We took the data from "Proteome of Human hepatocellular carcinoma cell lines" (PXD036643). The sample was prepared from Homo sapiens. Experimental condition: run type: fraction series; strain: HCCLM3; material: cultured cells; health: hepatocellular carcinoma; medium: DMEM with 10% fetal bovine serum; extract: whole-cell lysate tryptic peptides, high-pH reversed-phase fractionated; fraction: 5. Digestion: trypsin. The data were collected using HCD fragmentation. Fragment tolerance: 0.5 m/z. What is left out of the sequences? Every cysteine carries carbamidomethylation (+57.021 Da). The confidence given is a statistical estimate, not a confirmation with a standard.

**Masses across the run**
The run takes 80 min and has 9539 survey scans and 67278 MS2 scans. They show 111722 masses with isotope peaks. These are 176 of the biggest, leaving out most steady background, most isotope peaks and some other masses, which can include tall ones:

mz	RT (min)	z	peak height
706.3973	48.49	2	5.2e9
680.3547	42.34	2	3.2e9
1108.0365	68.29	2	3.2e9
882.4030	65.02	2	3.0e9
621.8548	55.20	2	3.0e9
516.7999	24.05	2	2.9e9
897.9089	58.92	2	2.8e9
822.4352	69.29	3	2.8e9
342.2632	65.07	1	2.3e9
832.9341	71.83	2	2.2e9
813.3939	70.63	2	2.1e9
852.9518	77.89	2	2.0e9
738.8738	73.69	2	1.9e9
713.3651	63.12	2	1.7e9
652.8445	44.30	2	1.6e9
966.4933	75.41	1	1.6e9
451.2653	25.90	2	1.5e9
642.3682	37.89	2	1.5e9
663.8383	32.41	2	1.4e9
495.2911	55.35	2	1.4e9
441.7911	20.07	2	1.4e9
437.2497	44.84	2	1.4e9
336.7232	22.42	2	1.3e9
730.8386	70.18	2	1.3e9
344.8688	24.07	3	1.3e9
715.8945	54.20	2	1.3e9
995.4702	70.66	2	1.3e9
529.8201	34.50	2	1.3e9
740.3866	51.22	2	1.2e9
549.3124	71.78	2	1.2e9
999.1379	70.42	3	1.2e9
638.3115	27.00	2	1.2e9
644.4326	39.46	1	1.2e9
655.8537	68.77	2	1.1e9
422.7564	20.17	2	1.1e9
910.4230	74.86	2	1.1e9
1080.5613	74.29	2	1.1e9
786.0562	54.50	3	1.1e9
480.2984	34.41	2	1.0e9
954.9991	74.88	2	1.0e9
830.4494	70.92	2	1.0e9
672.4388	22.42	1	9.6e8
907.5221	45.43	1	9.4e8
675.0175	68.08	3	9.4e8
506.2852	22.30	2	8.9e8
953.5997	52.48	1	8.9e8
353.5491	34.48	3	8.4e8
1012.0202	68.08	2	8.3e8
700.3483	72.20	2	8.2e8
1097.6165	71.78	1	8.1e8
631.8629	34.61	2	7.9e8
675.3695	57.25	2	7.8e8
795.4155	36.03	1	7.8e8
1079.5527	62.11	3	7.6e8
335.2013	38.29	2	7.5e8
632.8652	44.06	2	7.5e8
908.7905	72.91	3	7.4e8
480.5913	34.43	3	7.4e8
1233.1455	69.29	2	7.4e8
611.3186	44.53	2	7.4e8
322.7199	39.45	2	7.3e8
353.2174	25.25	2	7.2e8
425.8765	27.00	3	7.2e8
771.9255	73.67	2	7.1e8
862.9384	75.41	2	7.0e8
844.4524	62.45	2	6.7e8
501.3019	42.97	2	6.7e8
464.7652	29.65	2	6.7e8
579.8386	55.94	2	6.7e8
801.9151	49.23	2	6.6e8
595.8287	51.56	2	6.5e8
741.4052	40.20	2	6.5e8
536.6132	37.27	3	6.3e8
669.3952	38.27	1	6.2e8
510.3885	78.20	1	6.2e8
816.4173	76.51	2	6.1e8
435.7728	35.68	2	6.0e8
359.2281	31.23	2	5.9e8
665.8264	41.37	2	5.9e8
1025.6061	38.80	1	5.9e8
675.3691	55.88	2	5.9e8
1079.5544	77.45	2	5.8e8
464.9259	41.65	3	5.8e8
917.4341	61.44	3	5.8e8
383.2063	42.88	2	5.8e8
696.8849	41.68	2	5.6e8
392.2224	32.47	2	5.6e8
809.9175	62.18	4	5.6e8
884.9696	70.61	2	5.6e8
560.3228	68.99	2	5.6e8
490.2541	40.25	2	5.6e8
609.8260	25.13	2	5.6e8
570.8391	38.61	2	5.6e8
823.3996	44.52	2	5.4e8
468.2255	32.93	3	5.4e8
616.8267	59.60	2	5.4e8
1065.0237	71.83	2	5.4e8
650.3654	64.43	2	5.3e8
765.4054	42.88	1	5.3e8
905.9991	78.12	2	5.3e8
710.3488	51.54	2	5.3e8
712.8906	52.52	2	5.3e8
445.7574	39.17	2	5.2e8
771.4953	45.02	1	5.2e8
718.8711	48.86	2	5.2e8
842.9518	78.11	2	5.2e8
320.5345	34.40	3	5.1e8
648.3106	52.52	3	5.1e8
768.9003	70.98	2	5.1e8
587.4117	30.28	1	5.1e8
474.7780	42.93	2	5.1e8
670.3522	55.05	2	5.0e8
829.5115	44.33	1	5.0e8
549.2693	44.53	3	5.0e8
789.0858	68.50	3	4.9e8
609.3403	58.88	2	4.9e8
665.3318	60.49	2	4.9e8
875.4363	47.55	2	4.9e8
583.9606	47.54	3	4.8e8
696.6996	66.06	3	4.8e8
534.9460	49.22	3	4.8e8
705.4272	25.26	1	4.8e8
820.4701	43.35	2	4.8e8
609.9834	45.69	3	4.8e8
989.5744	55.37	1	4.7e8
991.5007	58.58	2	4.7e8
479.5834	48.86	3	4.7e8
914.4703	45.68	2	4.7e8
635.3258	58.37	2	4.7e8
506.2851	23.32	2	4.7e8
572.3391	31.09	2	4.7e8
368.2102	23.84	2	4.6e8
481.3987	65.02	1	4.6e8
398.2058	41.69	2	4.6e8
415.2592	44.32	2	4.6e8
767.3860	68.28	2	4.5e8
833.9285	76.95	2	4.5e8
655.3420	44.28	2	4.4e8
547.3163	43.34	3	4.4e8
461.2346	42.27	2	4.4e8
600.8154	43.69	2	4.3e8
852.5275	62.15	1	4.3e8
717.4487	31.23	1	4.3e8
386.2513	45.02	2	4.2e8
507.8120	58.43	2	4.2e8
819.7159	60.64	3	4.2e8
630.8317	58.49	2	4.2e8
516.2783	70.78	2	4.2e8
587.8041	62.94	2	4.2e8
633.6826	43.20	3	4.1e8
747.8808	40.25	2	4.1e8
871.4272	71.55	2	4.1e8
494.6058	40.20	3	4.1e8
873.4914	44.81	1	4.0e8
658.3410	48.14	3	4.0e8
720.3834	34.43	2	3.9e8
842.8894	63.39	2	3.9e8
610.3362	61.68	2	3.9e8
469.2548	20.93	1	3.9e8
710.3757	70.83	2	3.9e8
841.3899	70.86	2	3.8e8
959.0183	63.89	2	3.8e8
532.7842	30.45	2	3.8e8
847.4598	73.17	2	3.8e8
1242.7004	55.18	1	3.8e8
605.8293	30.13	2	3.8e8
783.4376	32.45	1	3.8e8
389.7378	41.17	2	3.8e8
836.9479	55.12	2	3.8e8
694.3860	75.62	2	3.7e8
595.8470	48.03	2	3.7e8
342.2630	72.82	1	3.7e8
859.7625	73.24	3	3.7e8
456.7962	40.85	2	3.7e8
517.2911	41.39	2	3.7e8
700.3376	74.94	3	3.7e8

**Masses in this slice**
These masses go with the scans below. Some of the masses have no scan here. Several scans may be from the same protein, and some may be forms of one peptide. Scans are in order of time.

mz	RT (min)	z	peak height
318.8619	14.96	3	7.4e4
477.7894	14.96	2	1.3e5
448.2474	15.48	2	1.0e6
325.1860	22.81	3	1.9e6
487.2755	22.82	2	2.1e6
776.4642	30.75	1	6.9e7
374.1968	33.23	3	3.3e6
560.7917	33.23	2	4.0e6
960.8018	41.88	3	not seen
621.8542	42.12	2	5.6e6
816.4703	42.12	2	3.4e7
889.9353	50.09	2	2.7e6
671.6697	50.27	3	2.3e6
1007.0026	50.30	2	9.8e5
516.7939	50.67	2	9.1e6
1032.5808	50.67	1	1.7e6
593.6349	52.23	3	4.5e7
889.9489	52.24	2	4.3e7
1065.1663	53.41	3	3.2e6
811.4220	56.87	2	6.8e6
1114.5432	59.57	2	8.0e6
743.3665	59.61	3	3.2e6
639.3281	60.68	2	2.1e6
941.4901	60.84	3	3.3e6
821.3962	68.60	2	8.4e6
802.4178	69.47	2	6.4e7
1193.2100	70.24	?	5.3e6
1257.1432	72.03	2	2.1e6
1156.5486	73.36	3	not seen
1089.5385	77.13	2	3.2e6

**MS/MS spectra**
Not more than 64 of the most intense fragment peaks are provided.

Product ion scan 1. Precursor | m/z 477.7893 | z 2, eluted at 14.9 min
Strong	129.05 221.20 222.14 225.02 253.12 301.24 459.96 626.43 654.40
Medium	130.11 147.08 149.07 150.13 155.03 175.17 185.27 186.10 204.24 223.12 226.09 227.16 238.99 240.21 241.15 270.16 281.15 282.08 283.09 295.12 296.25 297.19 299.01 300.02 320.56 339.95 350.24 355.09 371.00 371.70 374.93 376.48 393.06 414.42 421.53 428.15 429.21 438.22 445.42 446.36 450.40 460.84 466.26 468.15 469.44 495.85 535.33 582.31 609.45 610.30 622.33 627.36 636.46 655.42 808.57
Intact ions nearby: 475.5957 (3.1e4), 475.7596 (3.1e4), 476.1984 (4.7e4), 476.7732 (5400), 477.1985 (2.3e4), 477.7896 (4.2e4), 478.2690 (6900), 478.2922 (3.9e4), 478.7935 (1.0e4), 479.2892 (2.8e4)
Fragment annotation: 129.05 is y1-H2O, 147.08 is y1, 186.10 is y2-H2O, 204.24 is y2, 301.24 is y3, 466.26 is b5-H2O, 636.46 is b7-H2O, 654.40 is b7, 655.42 is y7, 808.57 is b9
Assignment: KNGAIVAPGK - 0.95
Protein: Trinucleotide repeat-containing gene 6B protein (TNRC6B, Q9UPQ9)

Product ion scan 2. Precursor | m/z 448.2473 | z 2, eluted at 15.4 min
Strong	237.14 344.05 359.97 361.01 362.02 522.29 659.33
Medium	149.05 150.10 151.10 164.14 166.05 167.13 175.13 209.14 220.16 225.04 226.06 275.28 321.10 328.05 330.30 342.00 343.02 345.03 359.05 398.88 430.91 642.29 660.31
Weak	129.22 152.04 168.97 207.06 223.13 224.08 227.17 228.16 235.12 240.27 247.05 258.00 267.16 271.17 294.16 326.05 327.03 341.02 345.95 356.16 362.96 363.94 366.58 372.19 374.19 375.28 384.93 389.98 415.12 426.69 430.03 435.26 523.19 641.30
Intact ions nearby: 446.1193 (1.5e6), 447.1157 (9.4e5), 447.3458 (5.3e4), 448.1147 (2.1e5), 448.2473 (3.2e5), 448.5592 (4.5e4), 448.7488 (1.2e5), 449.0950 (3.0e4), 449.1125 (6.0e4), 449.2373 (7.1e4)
Fragment annotation: 175.13 is y1, 209.14 is a2, 237.14 is b2, 271.17 is y2-NH3, 330.30 is y5 2+, 356.16 is b3-H2O, 374.19 is b3, 398.88 is y6 2+, 435.26 is y3, 522.29 is y4, 523.19 is y4 M+1, 641.30 is y5-H2O, 642.29 is y5-NH3, 659.33 is y5, 660.31 is y5 M+1
Assignment: VHHSFLR - 0.98
Protein: Guanine nucleotide exchange factor VAV2 (VAV2, P52735)

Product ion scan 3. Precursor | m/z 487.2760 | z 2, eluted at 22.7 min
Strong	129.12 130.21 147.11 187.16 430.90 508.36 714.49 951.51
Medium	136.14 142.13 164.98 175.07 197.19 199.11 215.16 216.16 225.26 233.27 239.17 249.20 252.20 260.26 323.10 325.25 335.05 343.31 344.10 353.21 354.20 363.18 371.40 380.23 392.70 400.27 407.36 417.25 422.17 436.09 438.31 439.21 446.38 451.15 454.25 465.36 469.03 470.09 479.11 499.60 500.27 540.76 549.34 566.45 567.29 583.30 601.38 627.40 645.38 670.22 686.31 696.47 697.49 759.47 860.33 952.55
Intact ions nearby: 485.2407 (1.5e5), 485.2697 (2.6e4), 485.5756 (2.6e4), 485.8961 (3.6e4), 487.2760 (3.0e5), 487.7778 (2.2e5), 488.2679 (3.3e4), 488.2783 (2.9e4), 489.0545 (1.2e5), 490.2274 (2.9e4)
Fragment annotation: 129.12 is y1-H2O, 147.11 is y1, 187.16 is a2, 197.19 is b2-H2O, 215.16 is b2, 260.26 is y2, 380.23 is y6 2+, 407.36 is y3, 430.90 is y7 2+, 508.36 is y4, 549.34 is b5-H2O, 567.29 is b5, 627.40 is y5-H2O, 645.38 is y5, 714.49 is b6, 759.47 is y6
Assignment: LTNHTFIK - 0.99
Protein: Dual specificity mitogen-activated protein kinase kinase 2 (MAP2K2, P36507)

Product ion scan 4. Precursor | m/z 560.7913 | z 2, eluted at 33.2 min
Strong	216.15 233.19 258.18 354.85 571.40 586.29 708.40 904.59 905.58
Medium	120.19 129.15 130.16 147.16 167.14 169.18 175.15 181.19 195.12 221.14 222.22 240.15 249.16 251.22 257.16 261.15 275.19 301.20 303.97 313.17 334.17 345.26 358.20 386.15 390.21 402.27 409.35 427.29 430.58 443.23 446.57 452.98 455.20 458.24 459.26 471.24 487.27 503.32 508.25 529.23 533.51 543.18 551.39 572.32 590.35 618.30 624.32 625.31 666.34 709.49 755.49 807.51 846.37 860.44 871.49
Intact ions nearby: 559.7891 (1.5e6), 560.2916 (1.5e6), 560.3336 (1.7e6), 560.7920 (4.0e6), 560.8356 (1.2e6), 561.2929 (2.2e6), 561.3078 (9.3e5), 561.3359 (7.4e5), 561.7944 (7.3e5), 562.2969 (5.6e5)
Fragment annotation: 129.15 is y1-H2O, 147.16 is y1, 233.19 is a2, 257.16 is y2-H2O, 261.15 is b2, 275.19 is y2, 390.21 is y3, 402.27 is y6 2+, 455.20 is b4, 487.27 is y8 2+, 503.32 is y4, 618.30 is b5, 666.34 is y5, 846.37 is b7, 860.44 is y7
Assignment: FIGHYLDQK - 0.99
Protein: ATP-citrate synthase (ACLY, P53396)

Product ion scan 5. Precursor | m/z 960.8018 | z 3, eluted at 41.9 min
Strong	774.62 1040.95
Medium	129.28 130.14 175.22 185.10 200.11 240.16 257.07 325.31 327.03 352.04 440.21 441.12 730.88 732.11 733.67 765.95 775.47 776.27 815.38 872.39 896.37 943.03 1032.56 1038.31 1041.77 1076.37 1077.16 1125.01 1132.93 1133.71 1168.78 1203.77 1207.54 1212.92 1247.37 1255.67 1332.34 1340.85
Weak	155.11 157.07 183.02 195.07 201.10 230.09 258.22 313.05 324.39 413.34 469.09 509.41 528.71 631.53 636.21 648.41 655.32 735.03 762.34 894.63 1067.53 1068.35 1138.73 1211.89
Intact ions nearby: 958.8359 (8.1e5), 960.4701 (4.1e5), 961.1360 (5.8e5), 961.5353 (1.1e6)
Fragment annotation: 157.07 is y1-H2O, 175.22 is y1, 183.02 is b2-NH3, 200.11 is b2, 240.16 is b3-NH3, 257.07 is b3, 440.21 is b5-NH3, 730.88 is y13 2+, 774.62 is y14 2+, 872.39 is y8, 896.37 is b10, 1040.95 is y19 2+, 1076.37 is y20 2+, 1132.93 is y21 2+, 1168.78 is y22 2+, 1207.54 is y11, 1255.67 is y24 2+, 1340.85 is y26 2+
Assignment: QAGLSSAIAPFSSDSPRPTHPSPQSSNR via the M+1 peak - 0.95
Protein: Calmodulin-regulated spectrin-associated protein 2 (CAMSAP2, Q08AD1)

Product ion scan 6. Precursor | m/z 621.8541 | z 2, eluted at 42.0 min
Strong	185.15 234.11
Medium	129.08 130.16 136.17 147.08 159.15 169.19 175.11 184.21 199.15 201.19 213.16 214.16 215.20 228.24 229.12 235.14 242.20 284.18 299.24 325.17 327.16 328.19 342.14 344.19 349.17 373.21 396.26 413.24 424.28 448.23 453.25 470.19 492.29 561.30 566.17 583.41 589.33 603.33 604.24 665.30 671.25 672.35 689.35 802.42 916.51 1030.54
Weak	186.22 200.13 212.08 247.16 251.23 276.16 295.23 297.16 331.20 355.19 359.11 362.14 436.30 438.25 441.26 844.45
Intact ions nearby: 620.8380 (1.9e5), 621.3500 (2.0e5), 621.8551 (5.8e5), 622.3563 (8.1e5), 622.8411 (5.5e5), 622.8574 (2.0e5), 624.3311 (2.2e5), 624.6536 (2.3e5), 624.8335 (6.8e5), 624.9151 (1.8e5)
Fragment annotation: 129.08 is y1-H2O, 147.08 is y1, 185.15 is a2, 213.16 is b2, 234.11 is y2, 299.24 is a3, 327.16 is b3, 349.17 is y3, 413.24 is a4, 424.28 is b4-NH3, 441.26 is b4, 448.23 is y4, 561.30 is y5, 665.30 is b6-NH3, 672.35 is y6-NH3, 689.35 is y6, 802.42 is y7, 916.51 is y8, 1030.54 is y9
Assignment: LVNNLQIVDSK - 0.99
Protein: RAB11-binding protein RELCH (RELCH, Q9P260)

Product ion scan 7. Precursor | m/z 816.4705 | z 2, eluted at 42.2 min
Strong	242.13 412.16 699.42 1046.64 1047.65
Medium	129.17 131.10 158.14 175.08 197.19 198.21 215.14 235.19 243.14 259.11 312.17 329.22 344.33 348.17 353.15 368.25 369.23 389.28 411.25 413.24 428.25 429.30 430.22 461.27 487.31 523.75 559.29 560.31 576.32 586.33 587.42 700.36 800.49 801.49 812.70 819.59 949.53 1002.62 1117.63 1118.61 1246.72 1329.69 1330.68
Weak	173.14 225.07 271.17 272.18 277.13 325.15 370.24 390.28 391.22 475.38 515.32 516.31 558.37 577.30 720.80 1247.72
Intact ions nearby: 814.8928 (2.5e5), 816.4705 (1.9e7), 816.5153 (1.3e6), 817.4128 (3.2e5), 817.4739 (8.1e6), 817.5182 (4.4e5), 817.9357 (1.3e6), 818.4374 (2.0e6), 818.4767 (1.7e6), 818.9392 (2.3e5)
Fragment annotation: 129.17 is y1-H2O, 175.08 is b2, 242.13 is y2-H2O, 353.15 is b4-H2O, 515.32 is y5, 523.75 is y10 2+ or b10 2+, 558.37 is a6, 586.33 is y6 or b6, 699.42 is y7, 700.36 is y7 M+1, 1046.64 is y10, 1047.65 is y10 M+1, 1117.63 is b11, 1118.61 is b11 M+1
Assignment: SSPVKSSLFLAPSALK - 0.45
Protein: Ankyrin-3 (ANK3, Q12955), if the peptide is right

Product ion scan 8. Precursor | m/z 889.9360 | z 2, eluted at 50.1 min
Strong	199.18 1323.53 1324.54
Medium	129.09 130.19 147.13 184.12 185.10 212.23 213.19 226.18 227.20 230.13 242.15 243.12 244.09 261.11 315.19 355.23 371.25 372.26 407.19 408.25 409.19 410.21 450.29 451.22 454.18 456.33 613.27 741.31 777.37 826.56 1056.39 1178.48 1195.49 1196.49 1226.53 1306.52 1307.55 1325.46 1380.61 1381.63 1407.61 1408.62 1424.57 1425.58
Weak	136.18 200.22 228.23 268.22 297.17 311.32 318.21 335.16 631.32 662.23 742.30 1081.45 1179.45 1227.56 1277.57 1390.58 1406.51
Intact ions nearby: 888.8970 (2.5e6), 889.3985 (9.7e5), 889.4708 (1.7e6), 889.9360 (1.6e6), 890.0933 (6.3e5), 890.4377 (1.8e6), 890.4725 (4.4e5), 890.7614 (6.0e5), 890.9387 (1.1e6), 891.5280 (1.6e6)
Fragment annotation: 129.09 is y1-H2O, 147.13 is y1, 199.18 is a2, 227.20 is b2, 244.09 is y2-NH3, 261.11 is y2, 355.23 is b3, 371.25 is y3-H2O, 456.33 is b4, 662.23 is y11 2+, 741.31 is y6, 1056.39 is y8, 1226.53 is y10, 1227.56 is y10 M+1, 1306.52 is y11-NH3, 1307.55 is y11-NH3 M+1, 1323.53 is y11, 1324.54 is y11 M+1, 1390.58 is b12, 1407.61 is y12-NH3, 1408.62 is y12-NH3 M+1, 1424.57 is y12
Assignment: IIQTPGLWESENQNK and a sodium ion in place of a proton (+21.982 Da), position not fixed by the fragments - 0.90
Protein: Ras-related protein Rab-18 (RAB18, Q9NP72)

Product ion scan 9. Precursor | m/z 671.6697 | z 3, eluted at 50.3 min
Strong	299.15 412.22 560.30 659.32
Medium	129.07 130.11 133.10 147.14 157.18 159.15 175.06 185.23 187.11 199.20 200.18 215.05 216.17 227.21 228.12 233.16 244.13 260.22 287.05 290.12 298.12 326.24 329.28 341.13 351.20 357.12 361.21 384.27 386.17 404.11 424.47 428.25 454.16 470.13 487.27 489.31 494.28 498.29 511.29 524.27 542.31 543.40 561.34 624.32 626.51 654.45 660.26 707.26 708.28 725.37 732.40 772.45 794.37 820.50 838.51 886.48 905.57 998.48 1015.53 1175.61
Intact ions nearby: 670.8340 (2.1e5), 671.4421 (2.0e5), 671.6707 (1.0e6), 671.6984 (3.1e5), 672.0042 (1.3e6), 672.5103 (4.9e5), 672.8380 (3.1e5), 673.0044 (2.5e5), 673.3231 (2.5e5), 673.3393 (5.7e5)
Fragment annotation: 175.06 is y1, 351.20 is b3, 361.21 is y3, 489.31 is y4, 511.29 is b4, 542.31 is y5-H2O, 560.30 is y5, 561.34 is y5 M+1, 624.32 is b5, 659.32 is y6, 660.26 is y6 M+1, 725.37 is b6, 772.45 is y7, 838.51 is b7, 886.48 is y8, 998.48 is b8, 1015.53 is y9, 1175.61 is y10
Assignment: VNHCLTICENIVAQSVR - 0.99
Protein: Huntingtin (HTT, P42858)

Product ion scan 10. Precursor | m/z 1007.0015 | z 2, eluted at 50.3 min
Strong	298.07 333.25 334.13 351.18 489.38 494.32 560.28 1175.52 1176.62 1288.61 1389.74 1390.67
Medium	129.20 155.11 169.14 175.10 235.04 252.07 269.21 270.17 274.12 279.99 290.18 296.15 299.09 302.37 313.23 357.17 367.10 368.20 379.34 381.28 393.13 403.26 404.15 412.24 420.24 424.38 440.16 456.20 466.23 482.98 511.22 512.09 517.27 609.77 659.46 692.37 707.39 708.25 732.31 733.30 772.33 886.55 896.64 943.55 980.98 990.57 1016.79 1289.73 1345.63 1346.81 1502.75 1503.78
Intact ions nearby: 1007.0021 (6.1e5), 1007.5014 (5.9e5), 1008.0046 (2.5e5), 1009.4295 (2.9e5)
Same neutral mass as scan 9, at another charge and at about the same time. Recurring here: that scan's b4, y1, y4, y5, y6, y7, y8 and y10.
Fragment annotation: 175.10 is y1, 274.12 is y2, 333.25 is b3-H2O, 334.13 is b3-NH3, 351.18 is b3, 489.38 is y4, 511.22 is b4, 560.28 is y5, 659.46 is y6, 707.39 is b6-H2O, 772.33 is y7, 886.55 is y8, 1175.52 is y10, 1176.62 is y10 M+1, 1288.61 is y11, 1289.73 is y11 M+1, 1389.74 is y12, 1390.67 is y12 M+1, 1502.75 is y13, 1503.78 is y13 M+1
Assignment: VNHCLTICENIVAQSVR - 0.99
Protein: Huntingtin (HTT, P42858)

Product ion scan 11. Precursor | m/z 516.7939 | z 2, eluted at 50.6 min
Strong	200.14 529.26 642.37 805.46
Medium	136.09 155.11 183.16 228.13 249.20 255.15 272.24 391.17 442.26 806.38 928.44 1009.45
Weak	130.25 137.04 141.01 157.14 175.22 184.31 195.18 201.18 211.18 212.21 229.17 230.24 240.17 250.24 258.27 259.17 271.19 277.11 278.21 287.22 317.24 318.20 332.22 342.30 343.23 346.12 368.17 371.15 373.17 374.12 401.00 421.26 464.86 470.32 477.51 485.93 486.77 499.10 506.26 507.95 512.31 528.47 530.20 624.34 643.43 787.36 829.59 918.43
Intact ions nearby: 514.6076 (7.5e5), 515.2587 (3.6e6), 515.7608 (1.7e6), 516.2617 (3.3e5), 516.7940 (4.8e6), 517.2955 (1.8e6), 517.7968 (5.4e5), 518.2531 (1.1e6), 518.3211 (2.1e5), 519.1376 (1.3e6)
Fragment annotation: 136.09 is immonium Y, 157.14 is y1-H2O, 175.22 is y1, 200.14 is a2, 211.18 is b2-NH3, 228.13 is b2, 255.15 is y2-NH3, 272.24 is y2, 368.17 is y3-NH3, 373.17 is b3-H2O, 374.12 is b3-NH3, 391.17 is b3, 442.26 is y4, 507.95 is precursor-H2O 2+, 512.31 is y5-NH3, 529.26 is y5, 530.20 is y5 M+1, 624.34 is y6-H2O, 642.37 is y6, 643.43 is y6 M+1, 787.36 is y7-H2O, 805.46 is y7, 806.38 is y7 M+1
Assignment: NLYISGLPR - 0.99
Protein: ELAV-like protein 1 (ELAVL1, Q15717)

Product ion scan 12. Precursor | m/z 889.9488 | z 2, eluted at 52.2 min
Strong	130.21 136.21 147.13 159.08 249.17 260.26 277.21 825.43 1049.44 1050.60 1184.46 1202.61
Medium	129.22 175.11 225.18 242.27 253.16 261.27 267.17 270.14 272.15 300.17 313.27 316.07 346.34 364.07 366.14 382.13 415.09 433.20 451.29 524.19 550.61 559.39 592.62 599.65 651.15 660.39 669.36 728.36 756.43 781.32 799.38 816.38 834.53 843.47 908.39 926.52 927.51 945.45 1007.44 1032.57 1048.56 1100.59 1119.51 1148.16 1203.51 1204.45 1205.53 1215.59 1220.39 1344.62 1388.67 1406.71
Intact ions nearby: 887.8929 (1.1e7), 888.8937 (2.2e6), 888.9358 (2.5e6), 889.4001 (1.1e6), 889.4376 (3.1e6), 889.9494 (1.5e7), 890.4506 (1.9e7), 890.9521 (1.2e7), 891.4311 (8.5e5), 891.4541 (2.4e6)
Fragment annotation: 129.22 is y1-H2O, 136.21 is immonium Y, 147.13 is y1, 159.08 is immonium W, 242.27 is y2-H2O, 249.17 is a2, 260.26 is y2, 277.21 is b2, 346.34 is b3-H2O, 364.07 is b3, 433.20 is b4-H2O, 451.29 is b4, 559.39 is y4, 660.39 is y5, 816.38 is b7, 834.53 is y7, 945.45 is b8, 1032.57 is b9, 1100.59 is y9, 1119.51 is b10, 1202.61 is b11-H2O, 1203.51 is b11-H2O M+1, 1215.59 is y10, 1388.67 is b12-H2O, 1406.71 is b12
Assignment: LYSSIDHESSTWIIK - 0.99
Protein: NudC domain-containing protein 1 (NUDCD1, Q96RS6)

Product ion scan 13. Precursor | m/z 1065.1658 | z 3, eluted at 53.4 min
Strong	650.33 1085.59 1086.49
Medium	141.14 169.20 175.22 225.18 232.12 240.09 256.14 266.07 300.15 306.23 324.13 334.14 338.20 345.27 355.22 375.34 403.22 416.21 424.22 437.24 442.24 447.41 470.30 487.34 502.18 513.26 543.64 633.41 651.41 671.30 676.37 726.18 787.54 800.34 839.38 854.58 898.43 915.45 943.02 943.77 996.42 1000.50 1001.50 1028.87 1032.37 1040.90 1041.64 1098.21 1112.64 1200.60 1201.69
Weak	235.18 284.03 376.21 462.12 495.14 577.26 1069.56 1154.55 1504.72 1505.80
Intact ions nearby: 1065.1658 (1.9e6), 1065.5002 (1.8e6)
Fragment annotation: 141.14 is b2-H2O, 175.22 is y1, 232.12 is y2, 256.14 is b3-H2O, 345.27 is y3, 416.21 is y4, 424.22 is b5-H2O, 442.24 is b5, 470.30 is y5-NH3, 487.34 is y5, 495.14 is b6-H2O, 513.26 is b6, 650.33 is y6, 651.41 is y6 M+1, 676.37 is b7, 787.54 is b15 2+ or y7, 898.43 is y8-NH3, 915.45 is y8, 943.02 is y17 2+, 1040.90 is y19 2+, 1085.59 is y10, 1086.49 is y10 M+1, 1112.64 is b11, 1200.60 is y11, 1201.69 is y11 M+1, 1504.72 is y14, 1505.80 is y14 M+1
Assignment: ASDPAAYVSHLPVHQDGSCN(+0.98)GLQHYAALGR via the M+1 peak - 0.90
Protein: DNA-directed RNA polymerase, mitochondrial (POLRMT, O00411)

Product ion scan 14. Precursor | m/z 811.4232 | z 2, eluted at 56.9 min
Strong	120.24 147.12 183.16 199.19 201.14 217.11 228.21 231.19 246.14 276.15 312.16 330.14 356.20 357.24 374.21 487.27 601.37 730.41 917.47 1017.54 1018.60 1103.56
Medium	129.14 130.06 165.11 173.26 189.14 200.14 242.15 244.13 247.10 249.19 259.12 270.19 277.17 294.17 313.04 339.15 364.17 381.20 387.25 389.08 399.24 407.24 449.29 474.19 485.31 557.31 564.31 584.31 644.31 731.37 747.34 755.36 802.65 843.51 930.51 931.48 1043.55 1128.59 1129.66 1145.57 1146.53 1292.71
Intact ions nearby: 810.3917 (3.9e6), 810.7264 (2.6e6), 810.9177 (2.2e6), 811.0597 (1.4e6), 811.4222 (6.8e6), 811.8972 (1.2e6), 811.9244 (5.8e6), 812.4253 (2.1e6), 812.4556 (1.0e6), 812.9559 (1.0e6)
Fragment annotation: 120.24 is immonium F, 129.14 is y1-H2O, 147.12 is y1, 173.26 is a2, 183.16 is b2-H2O, 201.14 is b2, 228.21 is y2-H2O, 246.14 is y2, 312.16 is b3-H2O, 330.14 is b3, 356.20 is y3-H2O, 374.21 is y3, 449.29 is a4, 487.27 is y4, 564.31 is y10-H2O 2+, 584.31 is y5-NH3, 601.37 is y5, 730.41 is y6, 731.37 is y6 M+1, 755.36 is y13 2+, 802.65 is precursor-H2O 2+, 843.51 is y7, 930.51 is y8, 931.48 is y8 M+1, 1017.54 is y9, 1018.60 is y9 M+1, 1145.57 is y10, 1146.53 is y10 M+1, 1292.71 is y11
Assignment: ISEFQSSIENLQVK - 0.99
Protein: Guanine nucleotide exchange factor VAV2 (VAV2, P52735)

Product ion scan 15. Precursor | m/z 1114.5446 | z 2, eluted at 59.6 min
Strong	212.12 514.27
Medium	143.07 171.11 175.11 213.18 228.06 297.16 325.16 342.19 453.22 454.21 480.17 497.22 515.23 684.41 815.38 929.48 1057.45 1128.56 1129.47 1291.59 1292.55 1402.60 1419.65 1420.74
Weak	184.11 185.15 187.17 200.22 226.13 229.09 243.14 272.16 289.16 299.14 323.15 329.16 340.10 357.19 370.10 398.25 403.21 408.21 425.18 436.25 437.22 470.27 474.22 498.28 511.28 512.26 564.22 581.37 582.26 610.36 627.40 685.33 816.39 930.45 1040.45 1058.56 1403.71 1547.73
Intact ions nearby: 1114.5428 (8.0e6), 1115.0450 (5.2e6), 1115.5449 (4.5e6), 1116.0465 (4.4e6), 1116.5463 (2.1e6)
Fragment annotation: 143.07 is a2, 171.11 is b2, 175.11 is y1, 200.22 is a3, 228.06 is b3, 272.16 is y2-NH3, 289.16 is y2, 329.16 is a4, 340.10 is b4-NH3, 357.19 is b4, 436.25 is b5-H2O, 454.21 is b5, 497.22 is y4-NH3, 498.28 is y4-NH3 M+1, 514.27 is y4, 515.23 is y4 M+1, 610.36 is y5-NH3, 627.40 is y5, 684.41 is y6, 685.33 is y6 M+1, 815.38 is y7, 816.39 is y7 M+1, 929.48 is y8, 930.45 is y8 M+1, 1040.45 is y9-NH3, 1057.45 is y9, 1058.56 is y9 M+1, 1128.56 is y10, 1129.47 is y10 M+1, 1291.59 is y11, 1292.55 is y11 M+1, 1402.60 is y12-NH3, 1403.71 is y12-NH3 M+1, 1419.65 is y12, 1420.74 is y12 M+1, 1547.73 is y13
Assignment: AVGEPNIQQYAQNMGLPQNR - 0.99
Protein: UDP-N-acetylglucosamine--peptide N-acetylglucosaminyltransferase 110 kDa subunit (OGT, O15294)

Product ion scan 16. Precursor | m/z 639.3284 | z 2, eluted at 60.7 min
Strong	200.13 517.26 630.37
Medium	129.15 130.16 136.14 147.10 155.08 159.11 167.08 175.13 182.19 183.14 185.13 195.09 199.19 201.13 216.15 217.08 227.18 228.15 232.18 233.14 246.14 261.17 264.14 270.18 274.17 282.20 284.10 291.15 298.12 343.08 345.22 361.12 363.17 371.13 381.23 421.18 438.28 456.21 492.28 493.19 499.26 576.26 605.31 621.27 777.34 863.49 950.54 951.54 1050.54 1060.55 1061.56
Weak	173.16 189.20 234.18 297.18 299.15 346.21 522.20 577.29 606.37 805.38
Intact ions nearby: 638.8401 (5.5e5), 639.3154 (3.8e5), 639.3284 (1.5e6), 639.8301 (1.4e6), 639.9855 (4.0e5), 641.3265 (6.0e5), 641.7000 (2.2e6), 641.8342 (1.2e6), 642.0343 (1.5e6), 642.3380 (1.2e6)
Fragment annotation: 147.10 is y1, 159.11 is immonium W, 200.13 is a2, 216.15 is y2-H2O, 217.08 is y2-NH3, 228.15 is b2, 234.18 is y2, 274.17 is y3-NH3, 291.15 is y3, 297.18 is b3-H2O, 298.12 is b3-NH3, 499.26 is y5-H2O, 517.26 is y5, 777.34 is y7, 1050.54 is y9
Assignment: QVSWFLPEGSK - 0.99
Protein: Nicotinate-nucleotide pyrophosphorylase [carboxylating] (QPRT, Q15274)

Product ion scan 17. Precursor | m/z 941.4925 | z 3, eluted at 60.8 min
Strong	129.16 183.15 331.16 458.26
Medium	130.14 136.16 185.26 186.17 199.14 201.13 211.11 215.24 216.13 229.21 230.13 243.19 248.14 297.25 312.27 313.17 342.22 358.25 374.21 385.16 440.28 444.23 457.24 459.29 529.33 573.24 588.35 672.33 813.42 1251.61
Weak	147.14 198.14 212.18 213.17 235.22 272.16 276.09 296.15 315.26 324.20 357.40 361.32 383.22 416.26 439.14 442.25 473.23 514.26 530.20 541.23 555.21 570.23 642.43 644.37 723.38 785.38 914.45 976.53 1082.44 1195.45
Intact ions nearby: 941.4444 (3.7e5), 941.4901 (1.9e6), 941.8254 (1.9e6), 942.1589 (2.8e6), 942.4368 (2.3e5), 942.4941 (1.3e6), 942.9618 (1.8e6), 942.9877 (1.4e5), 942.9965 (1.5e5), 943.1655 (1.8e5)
Fragment annotation: 129.16 is y1-H2O, 136.16 is immonium Y, 147.14 is y1, 198.14 is b2-H2O, 199.14 is b2-NH3, 216.13 is b2, 248.14 is y2, 313.17 is b3-H2O, 331.16 is b3, 361.32 is y3, 416.26 is a4, 440.28 is y4-H2O, 444.23 is b4, 458.26 is y4, 459.29 is y4 M+1, 529.33 is y5, 530.20 is y5 M+1, 555.21 is b5-H2O, 573.24 is b5, 642.43 is y6, 644.37 is a6, 672.33 is b6, 785.38 is b7, 813.42 is y8, 914.45 is b8, 976.53 is y9, 1251.61 is y11
Assignment: SKDIEVLEGKPIYVDCYGNLAPLTK - 0.99
Protein: Ankyrin-3 (ANK3, Q12955)

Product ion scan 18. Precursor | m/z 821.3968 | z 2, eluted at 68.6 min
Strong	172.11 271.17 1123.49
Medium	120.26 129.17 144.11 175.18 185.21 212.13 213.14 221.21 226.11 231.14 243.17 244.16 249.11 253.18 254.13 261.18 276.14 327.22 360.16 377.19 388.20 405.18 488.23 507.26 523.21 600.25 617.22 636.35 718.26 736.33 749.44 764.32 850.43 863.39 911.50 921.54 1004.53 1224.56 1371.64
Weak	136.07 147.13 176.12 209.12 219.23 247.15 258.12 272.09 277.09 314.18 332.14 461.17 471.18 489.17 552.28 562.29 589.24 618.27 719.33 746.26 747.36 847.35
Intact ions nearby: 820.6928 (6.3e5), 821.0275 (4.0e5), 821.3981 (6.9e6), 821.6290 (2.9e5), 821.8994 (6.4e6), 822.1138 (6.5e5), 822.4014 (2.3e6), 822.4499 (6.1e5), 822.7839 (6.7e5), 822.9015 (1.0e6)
Fragment annotation: 129.17 is y1-H2O, 144.11 is a2, 147.13 is y1, 172.11 is b2, 243.17 is a3 or y2-H2O, 253.18 is b3-H2O, 254.13 is b3-NH3, 261.18 is y2, 271.17 is b3, 360.16 is y3, 507.26 is y4, 562.29 is y9 2+, 636.35 is y5, 764.32 is y6, 850.43 is a8, 911.50 is y7, 1123.49 is y9, 1224.56 is y10, 1371.64 is y11
Assignment: NGVFTPDFQEFVNK - 0.99
Protein: Dual specificity mitogen-activated protein kinase kinase 2 (MAP2K2, P36507)

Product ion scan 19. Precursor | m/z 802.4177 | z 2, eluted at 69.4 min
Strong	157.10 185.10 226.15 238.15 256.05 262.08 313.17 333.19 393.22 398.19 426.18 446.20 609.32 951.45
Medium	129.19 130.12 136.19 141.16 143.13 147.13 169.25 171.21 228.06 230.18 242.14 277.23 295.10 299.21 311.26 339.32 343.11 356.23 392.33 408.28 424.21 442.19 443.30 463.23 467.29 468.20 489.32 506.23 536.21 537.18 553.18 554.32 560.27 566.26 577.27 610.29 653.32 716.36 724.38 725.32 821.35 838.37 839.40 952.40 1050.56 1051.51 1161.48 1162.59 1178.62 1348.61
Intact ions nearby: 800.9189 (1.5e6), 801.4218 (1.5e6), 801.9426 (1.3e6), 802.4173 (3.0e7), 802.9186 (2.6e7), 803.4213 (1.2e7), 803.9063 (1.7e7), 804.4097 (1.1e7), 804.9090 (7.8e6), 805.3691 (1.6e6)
Fragment annotation: 129.19 is y1-H2O, 130.12 is y1-NH3, 136.19 is immonium Y, 147.13 is y1, 157.10 is a2, 185.10 is b2, 228.06 is a3, 238.15 is b3-H2O, 256.05 is b3, 262.08 is y2, 295.10 is b4-H2O, 313.17 is b4, 333.19 is y3, 408.28 is b5-H2O, 426.18 is b5, 446.20 is y4, 467.29 is y8-H2O 2+, 536.21 is b6-H2O, 554.32 is b6, 609.32 is y5, 610.29 is y5 M+1, 653.32 is b7, 724.38 is y6, 725.32 is y6 M+1, 821.35 is y7-NH3, 838.37 is y7, 839.40 is y7 M+1, 951.45 is y8, 952.40 is y8 M+1, 1050.56 is y9, 1051.51 is y9 M+1, 1178.62 is y10, 1348.61 is y12
Assignment: SPAGLQVLNDYLADK - 0.99
Protein: Elongation factor 1-beta (EEF1B2, P24534)

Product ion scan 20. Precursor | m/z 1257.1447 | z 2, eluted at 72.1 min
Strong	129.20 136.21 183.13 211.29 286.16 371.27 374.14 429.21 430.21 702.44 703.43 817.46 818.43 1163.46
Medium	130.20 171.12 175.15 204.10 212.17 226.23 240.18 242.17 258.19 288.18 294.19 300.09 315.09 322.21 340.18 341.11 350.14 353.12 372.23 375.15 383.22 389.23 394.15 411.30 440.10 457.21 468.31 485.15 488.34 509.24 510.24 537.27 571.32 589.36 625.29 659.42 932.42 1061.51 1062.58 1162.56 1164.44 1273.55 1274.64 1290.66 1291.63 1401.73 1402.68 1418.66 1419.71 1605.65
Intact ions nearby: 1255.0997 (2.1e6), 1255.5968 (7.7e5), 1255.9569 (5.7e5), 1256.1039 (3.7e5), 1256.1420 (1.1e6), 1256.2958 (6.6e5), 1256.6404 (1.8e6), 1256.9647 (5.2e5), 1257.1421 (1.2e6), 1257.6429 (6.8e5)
Fragment annotation: 136.21 is immonium Y, 175.15 is y1, 242.17 is b2, 288.18 is y2, 353.12 is b3-H2O, 371.27 is b3, 389.23 is y3, 468.31 is b4, 488.34 is y4, 571.32 is y5-H2O, 589.36 is y5, 702.44 is y6, 817.46 is y7, 818.43 is y7 M+1, 932.42 is y8, 1061.51 is y9, 1162.56 is y10, 1290.66 is y11, 1418.66 is y12
Assignment: IKEPLYYWQQTEDDLTVTIR via the M+2 peak - 0.90 / IKEPLYYWQQ(+0.98)TEDDLTVTIR via the M+1 peak - 0.05
The extra dalton could be deamidation or an isotope peak.
Protein: NudC domain-containing protein 1 (NUDCD1, Q96RS6)

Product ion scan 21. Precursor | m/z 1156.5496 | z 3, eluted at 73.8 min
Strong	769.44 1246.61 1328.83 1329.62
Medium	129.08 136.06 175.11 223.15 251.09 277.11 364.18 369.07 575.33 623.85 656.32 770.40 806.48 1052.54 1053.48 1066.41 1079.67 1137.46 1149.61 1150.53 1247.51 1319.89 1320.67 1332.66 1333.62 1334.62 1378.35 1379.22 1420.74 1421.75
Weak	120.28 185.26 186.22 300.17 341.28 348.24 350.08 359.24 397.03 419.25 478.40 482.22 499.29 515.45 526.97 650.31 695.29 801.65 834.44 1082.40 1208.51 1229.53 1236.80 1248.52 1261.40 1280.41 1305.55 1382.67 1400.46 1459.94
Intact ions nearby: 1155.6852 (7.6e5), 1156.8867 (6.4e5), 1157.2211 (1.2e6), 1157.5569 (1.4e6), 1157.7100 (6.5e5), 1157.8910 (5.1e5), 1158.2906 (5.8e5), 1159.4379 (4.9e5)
Fragment annotation: 120.28 is immonium F, 136.06 is immonium Y, 175.11 is y1, 223.15 is a2, 251.09 is b2, 341.28 is y3-H2O, 359.24 is y3, 364.18 is b3, 478.40 is y8 2+, 526.97 is y9 2+, 575.33 is y10 2+ or y16-H2O 3+, 623.85 is y11 2+, 656.32 is y5, 695.29 is b6-H2O, 769.44 is y6, 770.40 is y6 M+1, 1052.54 is y9, 1053.48 is y9 M+1, 1079.67 is y20 2+, 1137.46 is y21 2+, 1149.61 is y10, 1150.53 is y10 M+1, 1208.51 is b23 2+, 1229.53 is y11-NH3, 1236.80 is y23 2+, 1246.61 is y11, 1247.51 is y11 M+1, 1280.41 is y24 2+, 1328.83 is y25 2+, 1333.62 is y12, 1334.62 is y12 M+1, 1378.35 is y26 2+, 1420.74 is y13, 1421.75 is y13 M+1, 1459.94 is y27 2+
Assignment: SYIEGYVPSQADVAVFEAVSSPPPADLCHALR, carrying a sodium ion in place of a proton (+21.982 Da) at an undetermined site - 0.90
Protein: Elongation factor 1-beta (EEF1B2, P24534)

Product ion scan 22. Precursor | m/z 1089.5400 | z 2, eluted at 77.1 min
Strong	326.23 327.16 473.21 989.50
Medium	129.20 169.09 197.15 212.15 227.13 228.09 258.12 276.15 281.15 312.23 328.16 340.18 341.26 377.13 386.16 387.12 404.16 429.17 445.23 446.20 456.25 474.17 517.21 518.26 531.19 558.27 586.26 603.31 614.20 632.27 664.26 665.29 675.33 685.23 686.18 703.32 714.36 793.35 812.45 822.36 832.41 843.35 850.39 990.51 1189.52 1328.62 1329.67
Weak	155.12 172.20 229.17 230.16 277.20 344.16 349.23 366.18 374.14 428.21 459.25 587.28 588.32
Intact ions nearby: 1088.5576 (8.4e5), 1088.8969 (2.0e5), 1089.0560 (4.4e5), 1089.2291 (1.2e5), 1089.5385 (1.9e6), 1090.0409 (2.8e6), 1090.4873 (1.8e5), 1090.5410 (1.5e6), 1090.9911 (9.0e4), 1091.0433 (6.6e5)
Fragment annotation: 155.12 is b2, 212.15 is b3, 258.12 is y2-H2O, 276.15 is y2, 327.16 is b4, 386.16 is y3-H2O, 387.12 is y3-NH3, 404.16 is y3, 446.20 is a5, 517.21 is y4, 531.19 is b6, 614.20 is b7-H2O, 632.27 is b7, 664.26 is y5, 675.33 is a8, 685.23 is b8-H2O, 703.32 is b8, 793.35 is y6, 822.36 is a9, 850.39 is b9, 989.50 is y8, 990.51 is y8 M+1, 1189.52 is b12, 1328.62 is y11, 1329.67 is y11 M+1
Assignment: PGGDFGTAFPEIPVEFLQEK - 0.99
Protein: Huntingtin (HTT, P42858)

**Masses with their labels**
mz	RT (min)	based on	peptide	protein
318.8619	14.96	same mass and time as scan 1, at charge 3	KNGAIVAPGK	TNRC6B
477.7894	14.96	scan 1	KNGAIVAPGK	TNRC6B
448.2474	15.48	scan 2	VHHSFLR	VAV2
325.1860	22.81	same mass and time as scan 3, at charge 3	LTNHTFIK	MAP2K2
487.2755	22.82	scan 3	LTNHTFIK	MAP2K2
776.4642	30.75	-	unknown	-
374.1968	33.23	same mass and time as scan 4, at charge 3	FIGHYLDQK	ACLY
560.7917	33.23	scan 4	FIGHYLDQK	ACLY
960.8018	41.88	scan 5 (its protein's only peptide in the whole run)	QAGLSSAIAPFSSDSPRPTHPSPQSSNR via the M+1 peak	CAMSAP2 (rests on one peptide)
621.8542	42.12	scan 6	LVNNLQIVDSK	RELCH
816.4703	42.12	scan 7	SSPVKSSLFLAPSALK (only a guess)	ANK3, if the peptide is right
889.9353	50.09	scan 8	IIQTPGLWESENQNK with a sodium ion in place of a proton (+21.982 Da) (unlocalised)	RAB18
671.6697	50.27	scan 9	VNHCLTICENIVAQSVR	HTT
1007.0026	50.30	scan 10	VNHCLTICENIVAQSVR	HTT
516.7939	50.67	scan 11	NLYISGLPR	ELAVL1
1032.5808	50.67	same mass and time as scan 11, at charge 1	NLYISGLPR	ELAVL1
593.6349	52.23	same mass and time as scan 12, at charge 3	LYSSIDHESSTWIIK	NUDCD1
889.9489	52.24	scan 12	LYSSIDHESSTWIIK	NUDCD1
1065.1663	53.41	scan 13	ASDPAAYVSHLPVHQDGSCN(+0.98)GLQHYAALGR via the M+1 peak	POLRMT
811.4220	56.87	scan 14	ISEFQSSIENLQVK	VAV2
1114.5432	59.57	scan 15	AVGEPNIQQYAQNMGLPQNR	OGT
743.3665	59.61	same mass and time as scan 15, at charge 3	AVGEPNIQQYAQNMGLPQNR	OGT
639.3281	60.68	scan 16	QVSWFLPEGSK	QPRT
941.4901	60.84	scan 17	SKDIEVLEGKPIYVDCYGNLAPLTK	ANK3
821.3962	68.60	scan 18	NGVFTPDFQEFVNK	MAP2K2
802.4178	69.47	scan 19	SPAGLQVLNDYLADK	EEF1B2
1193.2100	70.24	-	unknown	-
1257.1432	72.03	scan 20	IKEPLYYWQQTEDDLTVTIR via the M+2 peak	NUDCD1
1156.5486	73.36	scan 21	SYIEGYVPSQADVAVFEAVSSPPPADLCHALR + a sodium ion in place of a proton (+21.982 Da) (site open)	EEF1B2
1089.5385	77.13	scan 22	PGGDFGTAFPEIPVEFLQEK	HTT

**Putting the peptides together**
- Scans 2 and 14: 2 peptides of Guanine nucleotide exchange factor VAV2 (VAV2, P52735). These scans cover residues 250-256 and 386-399 of its 878 residues.
- Scans 3 and 18: 2 peptides of Dual specificity mitogen-activated protein kinase kinase 2 (MAP2K2, P36507). These scans cover residues 335-348 and 363-370 of its 400 residues.
- Scans 9, 10 and 22: 2 peptides of Huntingtin (HTT, P42858). These scans cover residues 100-116 and 2424-2443 of its 3142 residues.
- Scans 12 and 20: 2 peptides of NudC domain-containing protein 1 (NUDCD1, Q96RS6). These scans cover residues 273-292 and 325-339 of its 583 residues.
- Scans 19 and 21: 2 peptides of Elongation factor 1-beta (EEF1B2, P24534). These scans cover residues 8-54 of its 225 residues.